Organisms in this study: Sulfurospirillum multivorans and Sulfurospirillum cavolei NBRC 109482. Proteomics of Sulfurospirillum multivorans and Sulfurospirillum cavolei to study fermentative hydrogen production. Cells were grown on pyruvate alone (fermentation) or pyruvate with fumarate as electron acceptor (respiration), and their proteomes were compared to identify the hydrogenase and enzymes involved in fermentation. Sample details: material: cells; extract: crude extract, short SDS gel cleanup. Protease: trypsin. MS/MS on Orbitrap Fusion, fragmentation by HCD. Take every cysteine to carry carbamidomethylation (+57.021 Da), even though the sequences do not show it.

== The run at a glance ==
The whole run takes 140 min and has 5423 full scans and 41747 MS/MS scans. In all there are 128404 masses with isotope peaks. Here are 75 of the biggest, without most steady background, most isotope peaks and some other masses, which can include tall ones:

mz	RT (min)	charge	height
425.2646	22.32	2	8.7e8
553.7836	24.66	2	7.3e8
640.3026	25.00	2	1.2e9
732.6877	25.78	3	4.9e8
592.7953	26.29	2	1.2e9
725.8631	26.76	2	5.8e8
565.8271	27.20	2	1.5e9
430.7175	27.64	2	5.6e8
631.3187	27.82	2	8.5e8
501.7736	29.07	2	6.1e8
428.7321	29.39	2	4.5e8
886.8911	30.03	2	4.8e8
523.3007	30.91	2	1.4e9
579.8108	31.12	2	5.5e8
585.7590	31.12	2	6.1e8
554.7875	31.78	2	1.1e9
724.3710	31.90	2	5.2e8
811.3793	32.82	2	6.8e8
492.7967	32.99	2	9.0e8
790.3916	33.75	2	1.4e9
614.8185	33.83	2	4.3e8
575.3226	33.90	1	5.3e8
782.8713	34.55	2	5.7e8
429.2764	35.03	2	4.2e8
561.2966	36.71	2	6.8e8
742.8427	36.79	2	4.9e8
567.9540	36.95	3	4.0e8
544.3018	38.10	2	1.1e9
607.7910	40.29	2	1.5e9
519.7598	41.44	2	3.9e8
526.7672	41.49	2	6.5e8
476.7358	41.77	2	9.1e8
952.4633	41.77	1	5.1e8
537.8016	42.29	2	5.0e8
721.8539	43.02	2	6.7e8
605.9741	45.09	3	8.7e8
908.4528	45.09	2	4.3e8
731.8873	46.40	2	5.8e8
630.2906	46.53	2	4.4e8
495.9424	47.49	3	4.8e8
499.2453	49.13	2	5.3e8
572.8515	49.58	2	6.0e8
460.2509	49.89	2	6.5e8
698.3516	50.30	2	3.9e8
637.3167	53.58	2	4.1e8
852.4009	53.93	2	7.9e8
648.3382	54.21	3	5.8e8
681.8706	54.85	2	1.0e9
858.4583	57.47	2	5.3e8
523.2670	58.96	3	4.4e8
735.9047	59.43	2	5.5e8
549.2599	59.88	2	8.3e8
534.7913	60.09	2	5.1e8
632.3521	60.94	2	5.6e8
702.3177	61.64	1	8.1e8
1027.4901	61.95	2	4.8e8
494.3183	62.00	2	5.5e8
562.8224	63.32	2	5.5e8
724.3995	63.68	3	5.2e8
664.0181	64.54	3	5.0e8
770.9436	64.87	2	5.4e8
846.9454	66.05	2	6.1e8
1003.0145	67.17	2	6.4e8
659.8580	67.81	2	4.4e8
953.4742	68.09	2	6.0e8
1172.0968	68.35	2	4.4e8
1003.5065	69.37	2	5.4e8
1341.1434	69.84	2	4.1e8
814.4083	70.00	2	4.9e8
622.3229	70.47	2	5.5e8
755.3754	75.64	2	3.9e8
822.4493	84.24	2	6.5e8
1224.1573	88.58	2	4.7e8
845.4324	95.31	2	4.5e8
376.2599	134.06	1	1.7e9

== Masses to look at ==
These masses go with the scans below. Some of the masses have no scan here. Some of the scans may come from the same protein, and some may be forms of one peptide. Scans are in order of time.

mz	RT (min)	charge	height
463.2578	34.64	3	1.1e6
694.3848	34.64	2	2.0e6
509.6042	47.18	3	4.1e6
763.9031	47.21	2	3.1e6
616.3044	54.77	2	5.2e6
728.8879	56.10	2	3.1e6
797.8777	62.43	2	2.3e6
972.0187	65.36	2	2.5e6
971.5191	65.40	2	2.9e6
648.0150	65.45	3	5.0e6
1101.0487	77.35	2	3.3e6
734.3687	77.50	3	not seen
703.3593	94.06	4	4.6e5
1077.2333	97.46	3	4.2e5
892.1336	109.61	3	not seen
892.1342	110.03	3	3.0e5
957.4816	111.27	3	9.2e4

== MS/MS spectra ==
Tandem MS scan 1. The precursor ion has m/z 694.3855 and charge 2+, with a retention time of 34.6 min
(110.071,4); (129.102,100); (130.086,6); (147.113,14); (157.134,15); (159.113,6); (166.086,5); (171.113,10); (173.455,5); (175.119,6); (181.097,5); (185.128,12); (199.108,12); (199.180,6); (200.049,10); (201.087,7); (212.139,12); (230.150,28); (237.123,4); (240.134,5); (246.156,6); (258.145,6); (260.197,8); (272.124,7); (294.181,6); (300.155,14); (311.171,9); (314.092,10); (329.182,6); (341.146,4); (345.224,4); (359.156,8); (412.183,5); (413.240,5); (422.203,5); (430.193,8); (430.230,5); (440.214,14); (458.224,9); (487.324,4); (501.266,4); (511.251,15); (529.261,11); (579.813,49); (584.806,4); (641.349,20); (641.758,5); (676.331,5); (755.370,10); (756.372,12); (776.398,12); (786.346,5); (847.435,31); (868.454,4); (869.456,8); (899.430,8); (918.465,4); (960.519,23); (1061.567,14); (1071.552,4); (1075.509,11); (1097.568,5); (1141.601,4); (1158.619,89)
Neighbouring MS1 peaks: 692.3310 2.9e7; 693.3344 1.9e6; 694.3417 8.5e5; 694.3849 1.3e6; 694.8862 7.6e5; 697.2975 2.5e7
What each peak is:
* 129.102 = y1-H2O
* 130.086 = y1-NH3
* 147.113 = y1
* 212.139 = b2-H2O
* 230.150 = b2
* 260.197 = y2
* 487.324 = y4
* 579.813 = y10^2
* 755.370 = b7-NH3
* 776.398 = y6
* 847.435 = y7
* 960.519 = y8
* 1061.567 = y9
* 1141.601 = y10-NH3
* 1158.619 = y10
Likeliest peptide: TKPTIACENLLK (high)
Protein: ModE-like regulatory protein (SMUL_2886, A0AA86AQT6)

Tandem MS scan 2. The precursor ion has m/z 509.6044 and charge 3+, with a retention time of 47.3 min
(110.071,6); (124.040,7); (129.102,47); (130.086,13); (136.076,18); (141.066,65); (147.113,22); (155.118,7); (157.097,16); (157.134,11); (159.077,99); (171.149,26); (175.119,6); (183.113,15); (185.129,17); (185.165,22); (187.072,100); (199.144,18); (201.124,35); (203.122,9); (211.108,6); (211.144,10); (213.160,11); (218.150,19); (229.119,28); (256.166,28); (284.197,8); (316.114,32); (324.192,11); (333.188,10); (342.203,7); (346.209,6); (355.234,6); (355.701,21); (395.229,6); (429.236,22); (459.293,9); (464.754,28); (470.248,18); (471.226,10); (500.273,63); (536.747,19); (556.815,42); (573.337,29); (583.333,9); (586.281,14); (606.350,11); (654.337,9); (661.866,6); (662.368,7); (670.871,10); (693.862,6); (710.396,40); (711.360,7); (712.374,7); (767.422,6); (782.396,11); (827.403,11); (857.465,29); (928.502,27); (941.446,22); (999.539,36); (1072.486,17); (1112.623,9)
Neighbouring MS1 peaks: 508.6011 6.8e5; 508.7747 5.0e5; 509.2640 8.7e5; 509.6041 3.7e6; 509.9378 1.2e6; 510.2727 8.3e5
What each peak is:
* 110.071 = H immonium
* 129.102 = y1-H2O
* 130.086 = y1-NH3
* 147.113 = y1
* 157.134 = IA-CO internal
* 159.077 = a2
* 185.129 = IA internal
* 185.165 = VI-CO internal
* 187.072 = b2
* 201.124 = y2-NH3
* 211.108 = EV-H2O internal
* 213.160 = VI internal
* 218.150 = y2
* 229.119 = EV internal
* 256.166 = IAA internal
* 284.197 = VIA internal
* 316.114 = b3
* 324.192 = EVI-H2O internal
* 342.203 = EVI internal
* 346.209 = y3
* 355.234 = VIAA internal
* 355.701 = y6^2
* 429.236 = y7^2
* 459.293 = y4
* 464.754 = y8^2
* 500.273 = y9^2
* 556.815 = y10^2
* 573.337 = y5
* 606.350 = y11^2
* 661.866 = y12-H2O^2
* 662.368 = y12-H2O^2+i
* 670.871 = y12^2
* 710.396 = y6
* 857.465 = y7
* 928.502 = y8
* 999.539 = y9
* 1112.623 = y10
Likeliest peptide: GEEVIAAFHNLQAK (high)
Protein: ModE-like regulatory protein (SMUL_2886, A0AA86AQT6)

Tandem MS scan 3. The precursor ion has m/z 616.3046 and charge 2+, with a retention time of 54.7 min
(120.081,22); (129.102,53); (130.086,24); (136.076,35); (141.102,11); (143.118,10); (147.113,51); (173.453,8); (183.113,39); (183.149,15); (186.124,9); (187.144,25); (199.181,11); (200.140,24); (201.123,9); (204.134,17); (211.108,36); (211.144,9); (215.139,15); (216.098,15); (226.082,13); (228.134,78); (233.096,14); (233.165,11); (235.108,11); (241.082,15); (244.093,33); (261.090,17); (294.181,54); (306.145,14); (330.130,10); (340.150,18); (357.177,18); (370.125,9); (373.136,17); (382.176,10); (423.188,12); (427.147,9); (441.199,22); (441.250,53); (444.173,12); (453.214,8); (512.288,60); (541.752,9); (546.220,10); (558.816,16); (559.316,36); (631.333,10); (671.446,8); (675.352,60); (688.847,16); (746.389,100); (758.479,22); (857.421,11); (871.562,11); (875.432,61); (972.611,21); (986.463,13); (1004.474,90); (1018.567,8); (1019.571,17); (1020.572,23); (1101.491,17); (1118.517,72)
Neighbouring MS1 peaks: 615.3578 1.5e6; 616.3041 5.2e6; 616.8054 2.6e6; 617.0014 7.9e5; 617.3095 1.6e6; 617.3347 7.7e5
What each peak is:
* 120.081 = F immonium
* 129.102 = y1-H2O
* 130.086 = y1-NH3
* 136.076 = Y immonium
* 147.113 = y1
* 200.140 = a2
* 211.108 = b2-NH3
* 216.098 = NE-CO internal
* 226.082 = NE-H2O internal
* 228.134 = b2
* 235.108 = AY internal
* 244.093 = NE internal
* 294.181 = y2
* 306.145 = AYA internal
* 330.130 = EEA internal
* 340.150 = b3-NH3
* 357.177 = b3
* 373.136 = NEE internal
* 382.176 = YAF internal
* 441.250 = y3
* 444.173 = NEEA internal
* 453.214 = AYAF internal
* 512.288 = y4
* 675.352 = y5
* 746.389 = y6
* 857.421 = y7-H2O
* 875.432 = y7
* 986.463 = y8-H2O
* 1004.474 = y8
* 1101.491 = y9-NH3
* 1118.517 = y9
Likeliest peptide: INEEAYAFFK (high)
Protein: ModE-like regulatory protein (SMUL_2886, A0AA86AQT6)
Apparently also in the isolation window: METLSGQLLLK, charge 2, m/z 616.85; its peaks: b2 261.090, y6 671.446, y7 758.479, y8 871.562, y9 972.611

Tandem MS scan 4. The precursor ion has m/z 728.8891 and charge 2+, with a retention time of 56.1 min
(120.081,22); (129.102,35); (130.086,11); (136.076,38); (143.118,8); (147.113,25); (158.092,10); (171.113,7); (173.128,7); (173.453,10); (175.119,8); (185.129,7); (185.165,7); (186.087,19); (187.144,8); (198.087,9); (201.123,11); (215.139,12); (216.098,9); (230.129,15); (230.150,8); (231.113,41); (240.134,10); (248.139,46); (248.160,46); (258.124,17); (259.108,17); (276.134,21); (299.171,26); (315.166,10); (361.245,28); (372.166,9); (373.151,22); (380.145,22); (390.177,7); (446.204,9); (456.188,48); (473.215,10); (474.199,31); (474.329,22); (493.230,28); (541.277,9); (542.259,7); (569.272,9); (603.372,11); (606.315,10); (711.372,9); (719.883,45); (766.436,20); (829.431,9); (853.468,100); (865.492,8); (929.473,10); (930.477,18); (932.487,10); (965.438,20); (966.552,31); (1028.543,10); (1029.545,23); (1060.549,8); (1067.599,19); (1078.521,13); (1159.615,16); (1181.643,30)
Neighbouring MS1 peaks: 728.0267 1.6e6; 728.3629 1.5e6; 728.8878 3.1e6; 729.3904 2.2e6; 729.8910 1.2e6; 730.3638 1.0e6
What each peak is:
* 120.081 = F immonium
* 129.102 = y1-H2O
* 130.086 = y1-NH3
* 136.076 = Y immonium
* 147.113 = y1
* 173.128 = IS-CO internal
* 187.144 = TI-CO internal
* 198.087 = NT-H2O internal
* 201.123 = IS internal
* 215.139 = TI internal
* 216.098 = NT internal
* 230.150 = y2-H2O
* 248.139 = a2
* 248.160 = y2
* 258.124 = b2-H2O
* 259.108 = b2-NH3
* 276.134 = b2
* 361.245 = y3
* 372.166 = b3-H2O
* 373.151 = b3-NH3
* 380.145 = SYE internal
* 390.177 = b3
* 473.215 = b4-H2O
* 474.199 = b4-NH3
* 474.329 = y4
* 493.230 = ISYE internal
* 603.372 = y5
* 719.883 = parent-H2O^2
* 766.436 = y6
* 853.468 = y7
* 965.438 = b8-H2O
* 966.552 = y8
* 1067.599 = y9
* 1078.521 = b9-H2O
* 1181.643 = y10
Likeliest peptide: QFNTISYEIITK (high)
Protein: Alanine racemase (alr, A0AA86AJQ8)

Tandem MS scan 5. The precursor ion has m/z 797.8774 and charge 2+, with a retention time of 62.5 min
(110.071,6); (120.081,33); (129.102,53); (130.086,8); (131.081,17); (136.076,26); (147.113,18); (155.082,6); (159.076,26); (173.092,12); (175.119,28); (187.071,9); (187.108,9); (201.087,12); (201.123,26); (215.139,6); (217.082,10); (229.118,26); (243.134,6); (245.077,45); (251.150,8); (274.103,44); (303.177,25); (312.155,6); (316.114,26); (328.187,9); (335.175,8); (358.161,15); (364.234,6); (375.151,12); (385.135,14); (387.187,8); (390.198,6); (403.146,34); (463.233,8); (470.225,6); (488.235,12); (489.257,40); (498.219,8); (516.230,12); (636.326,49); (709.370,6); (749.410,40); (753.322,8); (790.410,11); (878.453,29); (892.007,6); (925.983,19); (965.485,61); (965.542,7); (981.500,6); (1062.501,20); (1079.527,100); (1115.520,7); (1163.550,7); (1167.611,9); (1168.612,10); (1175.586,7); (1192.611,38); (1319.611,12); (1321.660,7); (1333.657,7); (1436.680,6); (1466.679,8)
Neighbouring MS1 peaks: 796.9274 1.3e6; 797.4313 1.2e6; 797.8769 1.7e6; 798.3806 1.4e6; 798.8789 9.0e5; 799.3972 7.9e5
What each peak is:
* 120.081 = F immonium
* 131.081 = a2
* 159.076 = b2
* 175.119 = y1
* 187.071 = AD internal
* 215.139 = EL-CO internal
* 217.082 = SE internal
* 243.134 = EL internal
* 245.077 = DE internal
* 274.103 = b3
* 303.177 = y2
* 316.114 = ADE internal
* 358.161 = DEL internal
* 375.151 = a4
* 385.135 = b4-H2O
* 403.146 = b4
* 488.235 = a5
* 489.257 = y3
* 498.219 = b5-H2O
* 516.230 = b5
* 636.326 = y4
* 749.410 = y5
* 878.453 = y6
* 965.485 = y7
* 1062.501 = y8-NH3
* 1079.527 = y8
* 1175.586 = y9-NH3
* 1192.611 = y9
* 1321.660 = y10
* 1436.680 = y11
Likeliest peptide: SADELNSELFWQR (high)
Protein: Alanine racemase (alr, A0AA86AJQ8)

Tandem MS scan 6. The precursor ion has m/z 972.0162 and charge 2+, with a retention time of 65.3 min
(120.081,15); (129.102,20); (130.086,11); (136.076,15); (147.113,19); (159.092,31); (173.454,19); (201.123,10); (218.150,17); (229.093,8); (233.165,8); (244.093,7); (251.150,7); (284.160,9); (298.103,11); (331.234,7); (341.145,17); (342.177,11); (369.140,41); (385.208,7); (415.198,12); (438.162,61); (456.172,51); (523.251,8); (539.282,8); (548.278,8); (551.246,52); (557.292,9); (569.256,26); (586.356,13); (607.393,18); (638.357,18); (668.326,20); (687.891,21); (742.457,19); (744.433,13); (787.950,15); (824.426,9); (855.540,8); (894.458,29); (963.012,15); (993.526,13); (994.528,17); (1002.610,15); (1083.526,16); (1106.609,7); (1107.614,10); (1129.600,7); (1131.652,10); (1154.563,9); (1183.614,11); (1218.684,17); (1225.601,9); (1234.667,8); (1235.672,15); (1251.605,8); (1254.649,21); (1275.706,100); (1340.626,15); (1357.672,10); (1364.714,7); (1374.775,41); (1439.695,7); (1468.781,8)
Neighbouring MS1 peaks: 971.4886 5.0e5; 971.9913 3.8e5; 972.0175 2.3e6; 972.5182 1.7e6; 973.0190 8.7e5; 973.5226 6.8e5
What each peak is:
* 120.081 = F immonium
* 129.102 = y1-H2O
* 130.086 = y1-NH3
* 147.113 = y1
* 284.160 = b3-H2O
* 385.208 = b4-H2O
* 557.292 = b6-H2O
* 607.393 = y5
* 963.012 = parent-NH3^2
* 1183.614 = y10
* 1254.649 = y11
* 1468.781 = y13
Likeliest peptide: STITATIANDAFEPLHLK via the M+1 peak (fairly high)
Protein: ModE-like regulatory protein (SMUL_2886, A0AA86AQT6)

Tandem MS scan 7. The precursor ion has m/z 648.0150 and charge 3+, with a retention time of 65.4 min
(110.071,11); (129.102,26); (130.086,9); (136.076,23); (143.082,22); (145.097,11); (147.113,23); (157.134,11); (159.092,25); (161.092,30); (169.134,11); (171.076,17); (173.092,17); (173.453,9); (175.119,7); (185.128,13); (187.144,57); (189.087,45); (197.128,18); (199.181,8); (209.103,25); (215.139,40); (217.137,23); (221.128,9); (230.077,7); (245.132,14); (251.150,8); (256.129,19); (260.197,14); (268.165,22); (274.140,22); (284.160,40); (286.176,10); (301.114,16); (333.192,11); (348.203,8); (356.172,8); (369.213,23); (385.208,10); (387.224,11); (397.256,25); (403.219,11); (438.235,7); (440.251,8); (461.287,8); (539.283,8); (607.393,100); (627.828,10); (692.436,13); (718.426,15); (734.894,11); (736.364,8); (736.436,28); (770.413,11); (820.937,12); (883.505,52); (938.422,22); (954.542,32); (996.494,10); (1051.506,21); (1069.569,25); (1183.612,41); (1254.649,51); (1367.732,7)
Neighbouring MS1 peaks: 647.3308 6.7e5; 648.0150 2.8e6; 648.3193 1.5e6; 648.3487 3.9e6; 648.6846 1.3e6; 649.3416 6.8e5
What each peak is:
* 110.071 = H immonium
* 129.102 = y1-H2O
* 130.086 = y1-NH3
* 145.097 = TA-CO internal
* 147.113 = y1
* 157.134 = IA-CO internal
* 161.092 = a2
* 171.076 = b2-H2O
* 173.092 = TA internal
* 185.128 = IA internal
* 187.144 = TI-CO internal
* 189.087 = b2
* 197.128 = TI-H2O internal
* 215.139 = TI internal
* 230.077 = ND internal
* 251.150 = LH internal
* 256.129 = TAT-H2O internal
* 260.197 = y2
* 268.165 = ITA-H2O internal
* 274.140 = TAT internal
* 284.160 = b3-H2O
* 286.176 = ITA internal
* 301.114 = AND internal
* 348.203 = PLH internal
* 385.208 = b4-H2O
* 387.224 = TITA internal
* 397.256 = y3
* 403.219 = b4
* 461.287 = PLHL internal
* 607.393 = y5
* 627.828 = y11^2
* 718.426 = y6-H2O
* 734.894 = y13^2
* 736.436 = y6
* 770.413 = y14^2
* 820.937 = y15^2
* 883.505 = y7
* 954.542 = y8
* 1069.569 = y9
* 1183.612 = y10
* 1254.649 = y11
* 1367.732 = y12
Likeliest peptide: STITATIANDAFEPLHLK (high)
Protein: ModE-like regulatory protein (SMUL_2886, A0AA86AQT6)

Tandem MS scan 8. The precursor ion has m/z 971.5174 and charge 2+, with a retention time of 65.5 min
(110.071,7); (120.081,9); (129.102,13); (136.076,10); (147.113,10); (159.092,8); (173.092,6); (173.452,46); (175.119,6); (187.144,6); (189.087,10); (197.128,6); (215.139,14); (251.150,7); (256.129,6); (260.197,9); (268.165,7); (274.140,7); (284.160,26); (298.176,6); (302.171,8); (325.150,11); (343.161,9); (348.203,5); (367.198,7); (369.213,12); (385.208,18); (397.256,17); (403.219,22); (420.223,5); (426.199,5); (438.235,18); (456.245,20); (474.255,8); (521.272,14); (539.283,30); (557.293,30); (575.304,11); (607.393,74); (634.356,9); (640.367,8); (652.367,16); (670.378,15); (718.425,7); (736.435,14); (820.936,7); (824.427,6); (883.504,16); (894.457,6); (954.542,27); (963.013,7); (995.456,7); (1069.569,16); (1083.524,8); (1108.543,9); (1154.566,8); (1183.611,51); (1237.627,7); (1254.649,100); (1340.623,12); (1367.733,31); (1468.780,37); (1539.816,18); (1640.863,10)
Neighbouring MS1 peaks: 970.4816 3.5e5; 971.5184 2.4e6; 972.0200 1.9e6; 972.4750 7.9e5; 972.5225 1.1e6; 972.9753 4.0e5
The same neutral mass as scan 7, in a different charge state and at about the same time. Recurring here: that scan's y6, y7, y8, y9, y10, y11, y12 and y15^2.
What each peak is:
* 110.071 = H immonium
* 120.081 = F immonium
* 129.102 = y1-H2O
* 147.113 = y1
* 173.092 = TA internal
* 187.144 = TI-CO internal
* 189.087 = b2
* 197.128 = TI-H2O internal
* 215.139 = TI internal
* 251.150 = LH internal
* 256.129 = TAT-H2O internal
* 260.197 = y2
* 274.140 = TAT internal
* 284.160 = b3-H2O
* 302.171 = b3
* 348.203 = PLH internal
* 385.208 = b4-H2O
* 397.256 = y3
* 403.219 = b4
* 456.245 = b5-H2O
* 474.255 = b5
* 557.293 = b6-H2O
* 575.304 = b6
* 607.393 = y5
* 670.378 = b7-H2O
* 718.425 = y6-H2O
* 736.435 = y6
* 820.936 = y15^2
* 883.504 = y7
* 954.542 = y8
* 963.013 = parent-NH3^2
* 1069.569 = y9
* 1183.611 = y10
* 1237.627 = y11-NH3
* 1254.649 = y11
* 1367.733 = y12
* 1468.780 = y13
* 1539.816 = y14
* 1640.863 = y15
Likeliest peptide: STITATIANDAFEPLHLK (high)
Protein: ModE-like regulatory protein (SMUL_2886, A0AA86AQT6)

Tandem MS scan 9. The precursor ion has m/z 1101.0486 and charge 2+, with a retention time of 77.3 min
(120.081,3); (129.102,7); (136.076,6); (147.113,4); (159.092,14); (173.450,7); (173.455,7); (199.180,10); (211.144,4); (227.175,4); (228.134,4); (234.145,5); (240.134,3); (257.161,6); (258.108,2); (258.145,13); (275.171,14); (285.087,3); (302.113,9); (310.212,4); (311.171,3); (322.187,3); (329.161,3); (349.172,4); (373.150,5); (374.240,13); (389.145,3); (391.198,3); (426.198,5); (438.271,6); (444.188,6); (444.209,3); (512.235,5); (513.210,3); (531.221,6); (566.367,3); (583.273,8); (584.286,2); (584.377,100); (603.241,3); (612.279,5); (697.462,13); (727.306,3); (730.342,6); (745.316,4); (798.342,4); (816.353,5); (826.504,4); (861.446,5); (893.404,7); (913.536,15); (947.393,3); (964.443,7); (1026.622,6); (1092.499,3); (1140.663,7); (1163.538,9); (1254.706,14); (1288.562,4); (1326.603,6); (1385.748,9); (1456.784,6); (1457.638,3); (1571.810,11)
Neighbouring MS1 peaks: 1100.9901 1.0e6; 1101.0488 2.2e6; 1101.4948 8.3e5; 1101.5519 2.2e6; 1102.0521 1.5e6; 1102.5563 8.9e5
What each peak is:
* 129.102 = y1-H2O
* 147.113 = y1
* 159.092 = W immonium
* 211.144 = IP internal
* 228.134 = NL internal
* 257.161 = y2-H2O
* 258.145 = y2-NH3
* 275.171 = y2
* 302.113 = WD internal
* 310.212 = PLV internal
* 329.161 = b3
* 373.150 = AWD internal
* 374.240 = y3
* 389.145 = WDS internal
* 438.271 = PLVQ internal
* 444.188 = b4
* 444.209 = NLSE internal
* 513.210 = b5-H2O
* 531.221 = b5
* 584.377 = y5
* 612.279 = b6-H2O
* 697.462 = y6
* 727.306 = b7-H2O
* 745.316 = b7
* 798.342 = b8-H2O
* 816.353 = b8
* 826.504 = y7
* 913.536 = y8
* 947.393 = b9
* 1026.622 = y9
* 1140.663 = y10
* 1254.706 = y11
* 1288.562 = b12
* 1385.748 = y12
* 1456.784 = y13
* 1571.810 = y14
Likeliest peptide: AAWDSVDAMNNLSEIPLVQK (high)
Protein: ModE-like regulatory protein (SMUL_2886, A0AA86AQT6)
Apparently also in the isolation window: IIGDETDMYAQAYFAYDSK, charge 2, m/z 1100.99; its peaks: b2 227.175, y2 234.145, y3 349.172, y4 512.235, y5 583.273, y6 730.342, y7 893.404, y8 964.443, y9 1092.499, y10 1163.538, y11 1326.603, y12 1457.638

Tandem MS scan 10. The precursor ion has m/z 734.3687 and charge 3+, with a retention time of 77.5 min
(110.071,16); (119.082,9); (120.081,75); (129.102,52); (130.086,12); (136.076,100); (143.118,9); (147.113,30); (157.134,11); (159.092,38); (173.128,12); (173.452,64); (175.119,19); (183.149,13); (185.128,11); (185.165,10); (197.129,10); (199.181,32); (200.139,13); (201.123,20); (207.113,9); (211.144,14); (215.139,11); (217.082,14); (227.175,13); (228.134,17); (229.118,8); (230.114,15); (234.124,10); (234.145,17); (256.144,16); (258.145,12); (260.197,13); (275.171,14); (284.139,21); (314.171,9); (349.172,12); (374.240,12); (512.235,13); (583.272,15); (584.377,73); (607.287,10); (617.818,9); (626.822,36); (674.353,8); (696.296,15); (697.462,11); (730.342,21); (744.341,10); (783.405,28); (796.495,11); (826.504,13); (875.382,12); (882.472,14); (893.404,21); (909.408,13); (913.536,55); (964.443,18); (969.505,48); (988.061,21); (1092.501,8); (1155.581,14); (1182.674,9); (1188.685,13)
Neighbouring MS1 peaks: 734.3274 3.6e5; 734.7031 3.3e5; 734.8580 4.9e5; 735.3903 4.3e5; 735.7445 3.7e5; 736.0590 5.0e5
The same neutral mass as scan 9, in a different charge state and at about the same time. Recurring here: that scan's y1, y2, y3, y5, y6, y7 and y8.
What each peak is:
* 129.102 = y1-H2O
* 130.086 = y1-NH3
* 147.113 = y1
* 159.092 = W immonium
* 258.145 = y2-NH3
* 275.171 = y2
* 374.240 = y3
* 584.377 = y5
* 697.462 = y6
* 826.504 = y7
* 913.536 = y8
Likeliest peptide: AAWDSVDAMNNLSEIPLVQK (fairly high)
Protein: ModE-like regulatory protein (SMUL_2886, A0AA86AQT6)

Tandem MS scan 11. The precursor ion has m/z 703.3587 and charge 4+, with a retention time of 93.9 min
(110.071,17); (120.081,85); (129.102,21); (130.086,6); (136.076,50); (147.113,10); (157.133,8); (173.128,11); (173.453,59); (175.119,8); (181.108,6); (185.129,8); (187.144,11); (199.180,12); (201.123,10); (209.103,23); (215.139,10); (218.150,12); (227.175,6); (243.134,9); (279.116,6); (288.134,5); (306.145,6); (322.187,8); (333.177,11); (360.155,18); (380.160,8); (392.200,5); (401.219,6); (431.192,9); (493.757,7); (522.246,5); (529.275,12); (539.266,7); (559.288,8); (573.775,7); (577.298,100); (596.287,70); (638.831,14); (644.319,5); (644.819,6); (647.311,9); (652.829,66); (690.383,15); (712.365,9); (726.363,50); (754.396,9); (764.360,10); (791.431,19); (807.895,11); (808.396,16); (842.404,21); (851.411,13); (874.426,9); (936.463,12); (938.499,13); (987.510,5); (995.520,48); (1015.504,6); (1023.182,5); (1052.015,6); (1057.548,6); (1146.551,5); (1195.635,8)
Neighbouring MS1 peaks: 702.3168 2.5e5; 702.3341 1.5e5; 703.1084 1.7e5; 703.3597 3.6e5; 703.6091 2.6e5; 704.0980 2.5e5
What each peak is: no assignments
Likeliest peptide: no reliable match

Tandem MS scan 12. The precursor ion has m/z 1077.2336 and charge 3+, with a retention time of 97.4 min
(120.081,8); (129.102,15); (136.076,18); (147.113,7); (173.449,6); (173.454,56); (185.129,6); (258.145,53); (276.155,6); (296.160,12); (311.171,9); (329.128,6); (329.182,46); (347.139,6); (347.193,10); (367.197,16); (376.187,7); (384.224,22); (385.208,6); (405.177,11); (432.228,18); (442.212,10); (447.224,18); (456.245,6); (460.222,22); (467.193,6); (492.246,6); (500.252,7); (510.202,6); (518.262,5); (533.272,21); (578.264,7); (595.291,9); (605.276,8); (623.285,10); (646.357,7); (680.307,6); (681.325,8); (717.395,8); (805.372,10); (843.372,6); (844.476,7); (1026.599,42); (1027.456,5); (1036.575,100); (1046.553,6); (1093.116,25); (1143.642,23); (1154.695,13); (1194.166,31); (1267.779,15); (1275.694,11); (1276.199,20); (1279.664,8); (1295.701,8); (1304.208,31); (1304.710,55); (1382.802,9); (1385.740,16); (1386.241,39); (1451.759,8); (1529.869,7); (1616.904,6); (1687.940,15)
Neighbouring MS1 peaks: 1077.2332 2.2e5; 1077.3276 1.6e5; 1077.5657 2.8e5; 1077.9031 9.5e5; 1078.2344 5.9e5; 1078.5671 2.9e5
What each peak is:
* 120.081 = F immonium
* 129.102 = y1-H2O
* 136.076 = Y immonium
* 147.113 = y1
* 185.129 = IA internal
* 258.145 = b3
* 276.155 = y2
* 311.171 = b4-H2O
* 329.182 = b4
* 347.193 = y3
* 376.187 = FDL internal
* 385.208 = LPSS internal
* 432.228 = a5
* 442.212 = b5-H2O
* 456.245 = PSSIA internal
* 460.222 = b5
* 500.252 = LWAE internal
* 533.272 = y4
* 595.291 = a6
* 605.276 = b6-H2O
* 623.285 = b6
* 646.357 = y5
* 680.307 = b7
* 717.395 = y6
* 843.372 = b8
* 844.476 = y15^2
* 1026.599 = y9
* 1027.456 = b10-H2O
* 1036.575 = y19^2
* 1093.116 = y20^2
* 1143.642 = y21^2
* 1154.695 = y10
* 1194.166 = y22^2
* 1267.779 = y11
* 1275.694 = y23^2
* 1276.199 = y23^2+i
* 1295.701 = y24-NH3^2
* 1304.208 = y24^2
* 1304.710 = y24^2+i
* 1382.802 = y12
* 1385.740 = y25^2
* 1386.241 = y25^2+i
* 1529.869 = y13
* 1616.904 = y14
* 1687.940 = y15
Likeliest peptide: SGIAMYGYTTLPSSIASFDLKPVLALWAEK (high)
Protein: Alanine racemase (alr, A0AA86AJQ8)

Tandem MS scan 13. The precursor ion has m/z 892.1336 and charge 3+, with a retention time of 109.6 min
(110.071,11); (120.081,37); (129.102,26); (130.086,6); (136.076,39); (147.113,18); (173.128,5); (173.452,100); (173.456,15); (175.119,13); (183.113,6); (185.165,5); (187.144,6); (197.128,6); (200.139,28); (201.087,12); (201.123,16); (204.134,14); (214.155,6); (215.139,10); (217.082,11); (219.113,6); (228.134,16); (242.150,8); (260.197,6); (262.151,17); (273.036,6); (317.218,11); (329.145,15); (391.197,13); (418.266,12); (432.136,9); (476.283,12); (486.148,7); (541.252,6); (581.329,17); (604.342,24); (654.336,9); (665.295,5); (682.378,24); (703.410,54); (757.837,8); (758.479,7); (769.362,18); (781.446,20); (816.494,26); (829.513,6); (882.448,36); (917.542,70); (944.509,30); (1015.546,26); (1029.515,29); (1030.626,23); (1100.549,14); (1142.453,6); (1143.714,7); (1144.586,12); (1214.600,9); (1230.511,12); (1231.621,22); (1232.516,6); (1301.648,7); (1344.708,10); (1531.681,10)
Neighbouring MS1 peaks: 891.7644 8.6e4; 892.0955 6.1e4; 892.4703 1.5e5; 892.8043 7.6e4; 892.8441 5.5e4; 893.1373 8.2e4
What each peak is:
* 110.071 = H immonium
* 120.081 = F immonium
* 173.128 = LS-CO internal
* 175.119 = y1
* 183.113 = LS-H2O internal
* 187.144 = LT-CO internal
* 197.128 = LT-H2O internal
* 200.139 = VQ-CO internal
* 201.123 = LS internal
* 215.139 = LT internal
* 219.113 = FA internal
* 228.134 = VQ internal
* 262.151 = y2
* 432.136 = NSDD internal
* 476.283 = y4
* 541.252 = b4
* 604.342 = y5
* 654.336 = b5
* 703.410 = y6
* 757.837 = b13-NH3^2
* 769.362 = b6
* 816.494 = y7
* 882.448 = b7
* 917.542 = y8
* 944.509 = y17-H2O^2
* 1029.515 = b8
* 1030.626 = y9
* 1100.549 = b9
* 1143.714 = y10
* 1214.600 = b10
* 1531.681 = b13
Likeliest peptide: HQQFLDLFANSDDLLTIVQTLSR (high)
Protein: ModE-like regulatory protein (SMUL_2886, A0AA86AQT6)

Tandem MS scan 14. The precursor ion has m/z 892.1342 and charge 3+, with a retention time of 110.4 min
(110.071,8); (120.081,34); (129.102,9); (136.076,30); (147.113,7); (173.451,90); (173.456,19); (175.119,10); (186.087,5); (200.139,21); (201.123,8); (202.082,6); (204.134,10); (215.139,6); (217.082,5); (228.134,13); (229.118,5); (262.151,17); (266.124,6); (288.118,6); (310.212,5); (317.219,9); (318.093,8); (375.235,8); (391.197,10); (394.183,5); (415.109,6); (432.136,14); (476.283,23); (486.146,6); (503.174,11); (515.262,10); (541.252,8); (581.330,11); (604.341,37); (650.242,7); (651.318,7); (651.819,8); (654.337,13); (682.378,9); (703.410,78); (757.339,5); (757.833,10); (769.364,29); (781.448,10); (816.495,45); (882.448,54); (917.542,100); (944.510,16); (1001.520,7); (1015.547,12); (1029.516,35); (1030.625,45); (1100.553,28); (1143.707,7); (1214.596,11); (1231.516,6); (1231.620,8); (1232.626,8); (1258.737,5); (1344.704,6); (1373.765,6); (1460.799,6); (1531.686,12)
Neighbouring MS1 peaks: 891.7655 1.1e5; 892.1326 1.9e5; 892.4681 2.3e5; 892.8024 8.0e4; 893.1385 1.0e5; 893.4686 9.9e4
Same precursor as scan 13. The peaks in common include scan 13's y2, y4, y5, y6, y7, y8, y9 and y10.
What each peak is:
* 110.071 = H immonium
* 120.081 = F immonium
* 175.119 = y1
* 186.087 = AN internal
* 201.123 = LS internal
* 202.082 = NS internal
* 215.139 = LT internal
* 229.118 = LD internal
* 262.151 = y2
* 266.124 = b2
* 318.093 = SDD internal
* 375.235 = y3
* 394.183 = b3
* 432.136 = NSDD internal
* 476.283 = y4
* 515.262 = b8^2
* 541.252 = b4
* 604.341 = y5
* 651.318 = b11^2
* 651.819 = b11^2+i
* 654.337 = b5
* 703.410 = y6
* 757.339 = b13-H2O^2
* 757.833 = b13-NH3^2
* 769.364 = b6
* 816.495 = y7
* 882.448 = b7
* 917.542 = y8
* 944.510 = y17-H2O^2
* 1001.520 = a8
* 1029.516 = b8
* 1030.625 = y9
* 1100.553 = b9
* 1143.707 = y10
* 1214.596 = b10
* 1258.737 = y11
* 1373.765 = y12
* 1460.799 = y13
* 1531.686 = b13
Likeliest peptide: HQQFLDLFANSDDLLTIVQTLSR (high)
Protein: ModE-like regulatory protein (SMUL_2886, A0AA86AQT6)
Apparently also in the isolation window: NLYGTDMYGSGAVLSEAYVTYTLGK, charge 3, m/z 891.77; its peaks: y1 147.113, y2 204.134, b2 228.134, y3 317.219, b3 391.197, y5 581.330, y6 682.378, y7 781.448, y9 1015.547, y11 1231.620, y12 1344.704

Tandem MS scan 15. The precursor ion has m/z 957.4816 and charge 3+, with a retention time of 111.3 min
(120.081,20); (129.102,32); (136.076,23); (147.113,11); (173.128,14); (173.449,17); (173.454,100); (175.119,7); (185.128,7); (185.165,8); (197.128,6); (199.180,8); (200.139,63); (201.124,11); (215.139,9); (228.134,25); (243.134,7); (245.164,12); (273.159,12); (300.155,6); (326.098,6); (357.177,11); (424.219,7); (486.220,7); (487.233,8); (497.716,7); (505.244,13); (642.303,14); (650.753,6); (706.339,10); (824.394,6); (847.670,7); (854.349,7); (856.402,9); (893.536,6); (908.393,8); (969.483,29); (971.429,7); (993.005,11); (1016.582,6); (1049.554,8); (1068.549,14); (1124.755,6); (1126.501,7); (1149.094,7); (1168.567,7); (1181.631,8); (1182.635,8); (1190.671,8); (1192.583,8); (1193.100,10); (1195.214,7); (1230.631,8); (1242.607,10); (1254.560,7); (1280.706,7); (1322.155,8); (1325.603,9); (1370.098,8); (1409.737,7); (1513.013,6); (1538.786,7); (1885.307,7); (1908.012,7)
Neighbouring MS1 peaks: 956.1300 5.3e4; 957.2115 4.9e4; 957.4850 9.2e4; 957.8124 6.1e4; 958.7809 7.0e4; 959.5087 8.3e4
What each peak is:
* 120.081 = F immonium
* 129.102 = y1-H2O
* 147.113 = y1
* 200.139 = a2
* 228.134 = b2
* 300.155 = IAD internal
* 357.177 = b3
* 486.220 = b4
* 487.233 = y4-H2O
* 505.244 = y4
* 642.303 = y5
* 856.402 = y7
* 969.483 = y8
* 993.005 = y17^2
* 1049.554 = y18^2
* 1068.549 = y9
* 1181.631 = y10
* 1182.635 = y10+i
* 1193.100 = y21^2
* 1280.706 = y11
* 1322.155 = y23^2
* 1409.737 = y12
* 1538.786 = y13
Likeliest peptide: NIEEAESIADLFEEVLVLVDHPTCK (fairly high)
Protein: Alanine racemase (alr, A0AA86AJQ8)

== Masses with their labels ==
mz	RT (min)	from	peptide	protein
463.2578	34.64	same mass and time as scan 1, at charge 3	TKPTIACENLLK	ModE-like regulatory protein (A0AA86AQT6)
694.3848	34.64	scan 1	TKPTIACENLLK	ModE-like regulatory protein (A0AA86AQT6)
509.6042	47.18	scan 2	GEEVIAAFHNLQAK	ModE-like regulatory protein (A0AA86AQT6)
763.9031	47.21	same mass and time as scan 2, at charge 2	GEEVIAAFHNLQAK	ModE-like regulatory protein (A0AA86AQT6)
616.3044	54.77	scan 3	INEEAYAFFK	ModE-like regulatory protein (A0AA86AQT6)
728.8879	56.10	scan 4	QFNTISYEIITK	alr
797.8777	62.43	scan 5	SADELNSELFWQR	alr
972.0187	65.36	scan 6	STITATIANDAFEPLHLK via the M+1 peak	ModE-like regulatory protein (A0AA86AQT6)
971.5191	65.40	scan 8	STITATIANDAFEPLHLK	ModE-like regulatory protein (A0AA86AQT6)
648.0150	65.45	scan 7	STITATIANDAFEPLHLK	ModE-like regulatory protein (A0AA86AQT6)
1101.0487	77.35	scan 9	AAWDSVDAMNNLSEIPLVQK	ModE-like regulatory protein (A0AA86AQT6)
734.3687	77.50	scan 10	AAWDSVDAMNNLSEIPLVQK	ModE-like regulatory protein (A0AA86AQT6)
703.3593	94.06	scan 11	unknown	-
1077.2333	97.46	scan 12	SGIAMYGYTTLPSSIASFDLKPVLALWAEK	alr
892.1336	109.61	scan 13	HQQFLDLFANSDDLLTIVQTLSR	ModE-like regulatory protein (A0AA86AQT6)
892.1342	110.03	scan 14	HQQFLDLFANSDDLLTIVQTLSR	ModE-like regulatory protein (A0AA86AQT6)
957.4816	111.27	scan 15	NIEEAESIADLFEEVLVLVDHPTCK	alr

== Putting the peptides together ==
- Scans 1, 2, 3, 6, 7, 8, 9, 10, 13 and 14: 6 peptides of ModE-like regulatory protein (SMUL_2886, A0AA86AQT6). These scans cover residues 46-65, 81-117, 188-199 and 222-249 of its 257 residues.
- Scans 4, 5, 12 and 15: 4 peptides of Alanine racemase (alr, A0AA86AJQ8). These scans cover residues 60-84, 150-162, 208-237 and 321-332 of its 342 residues.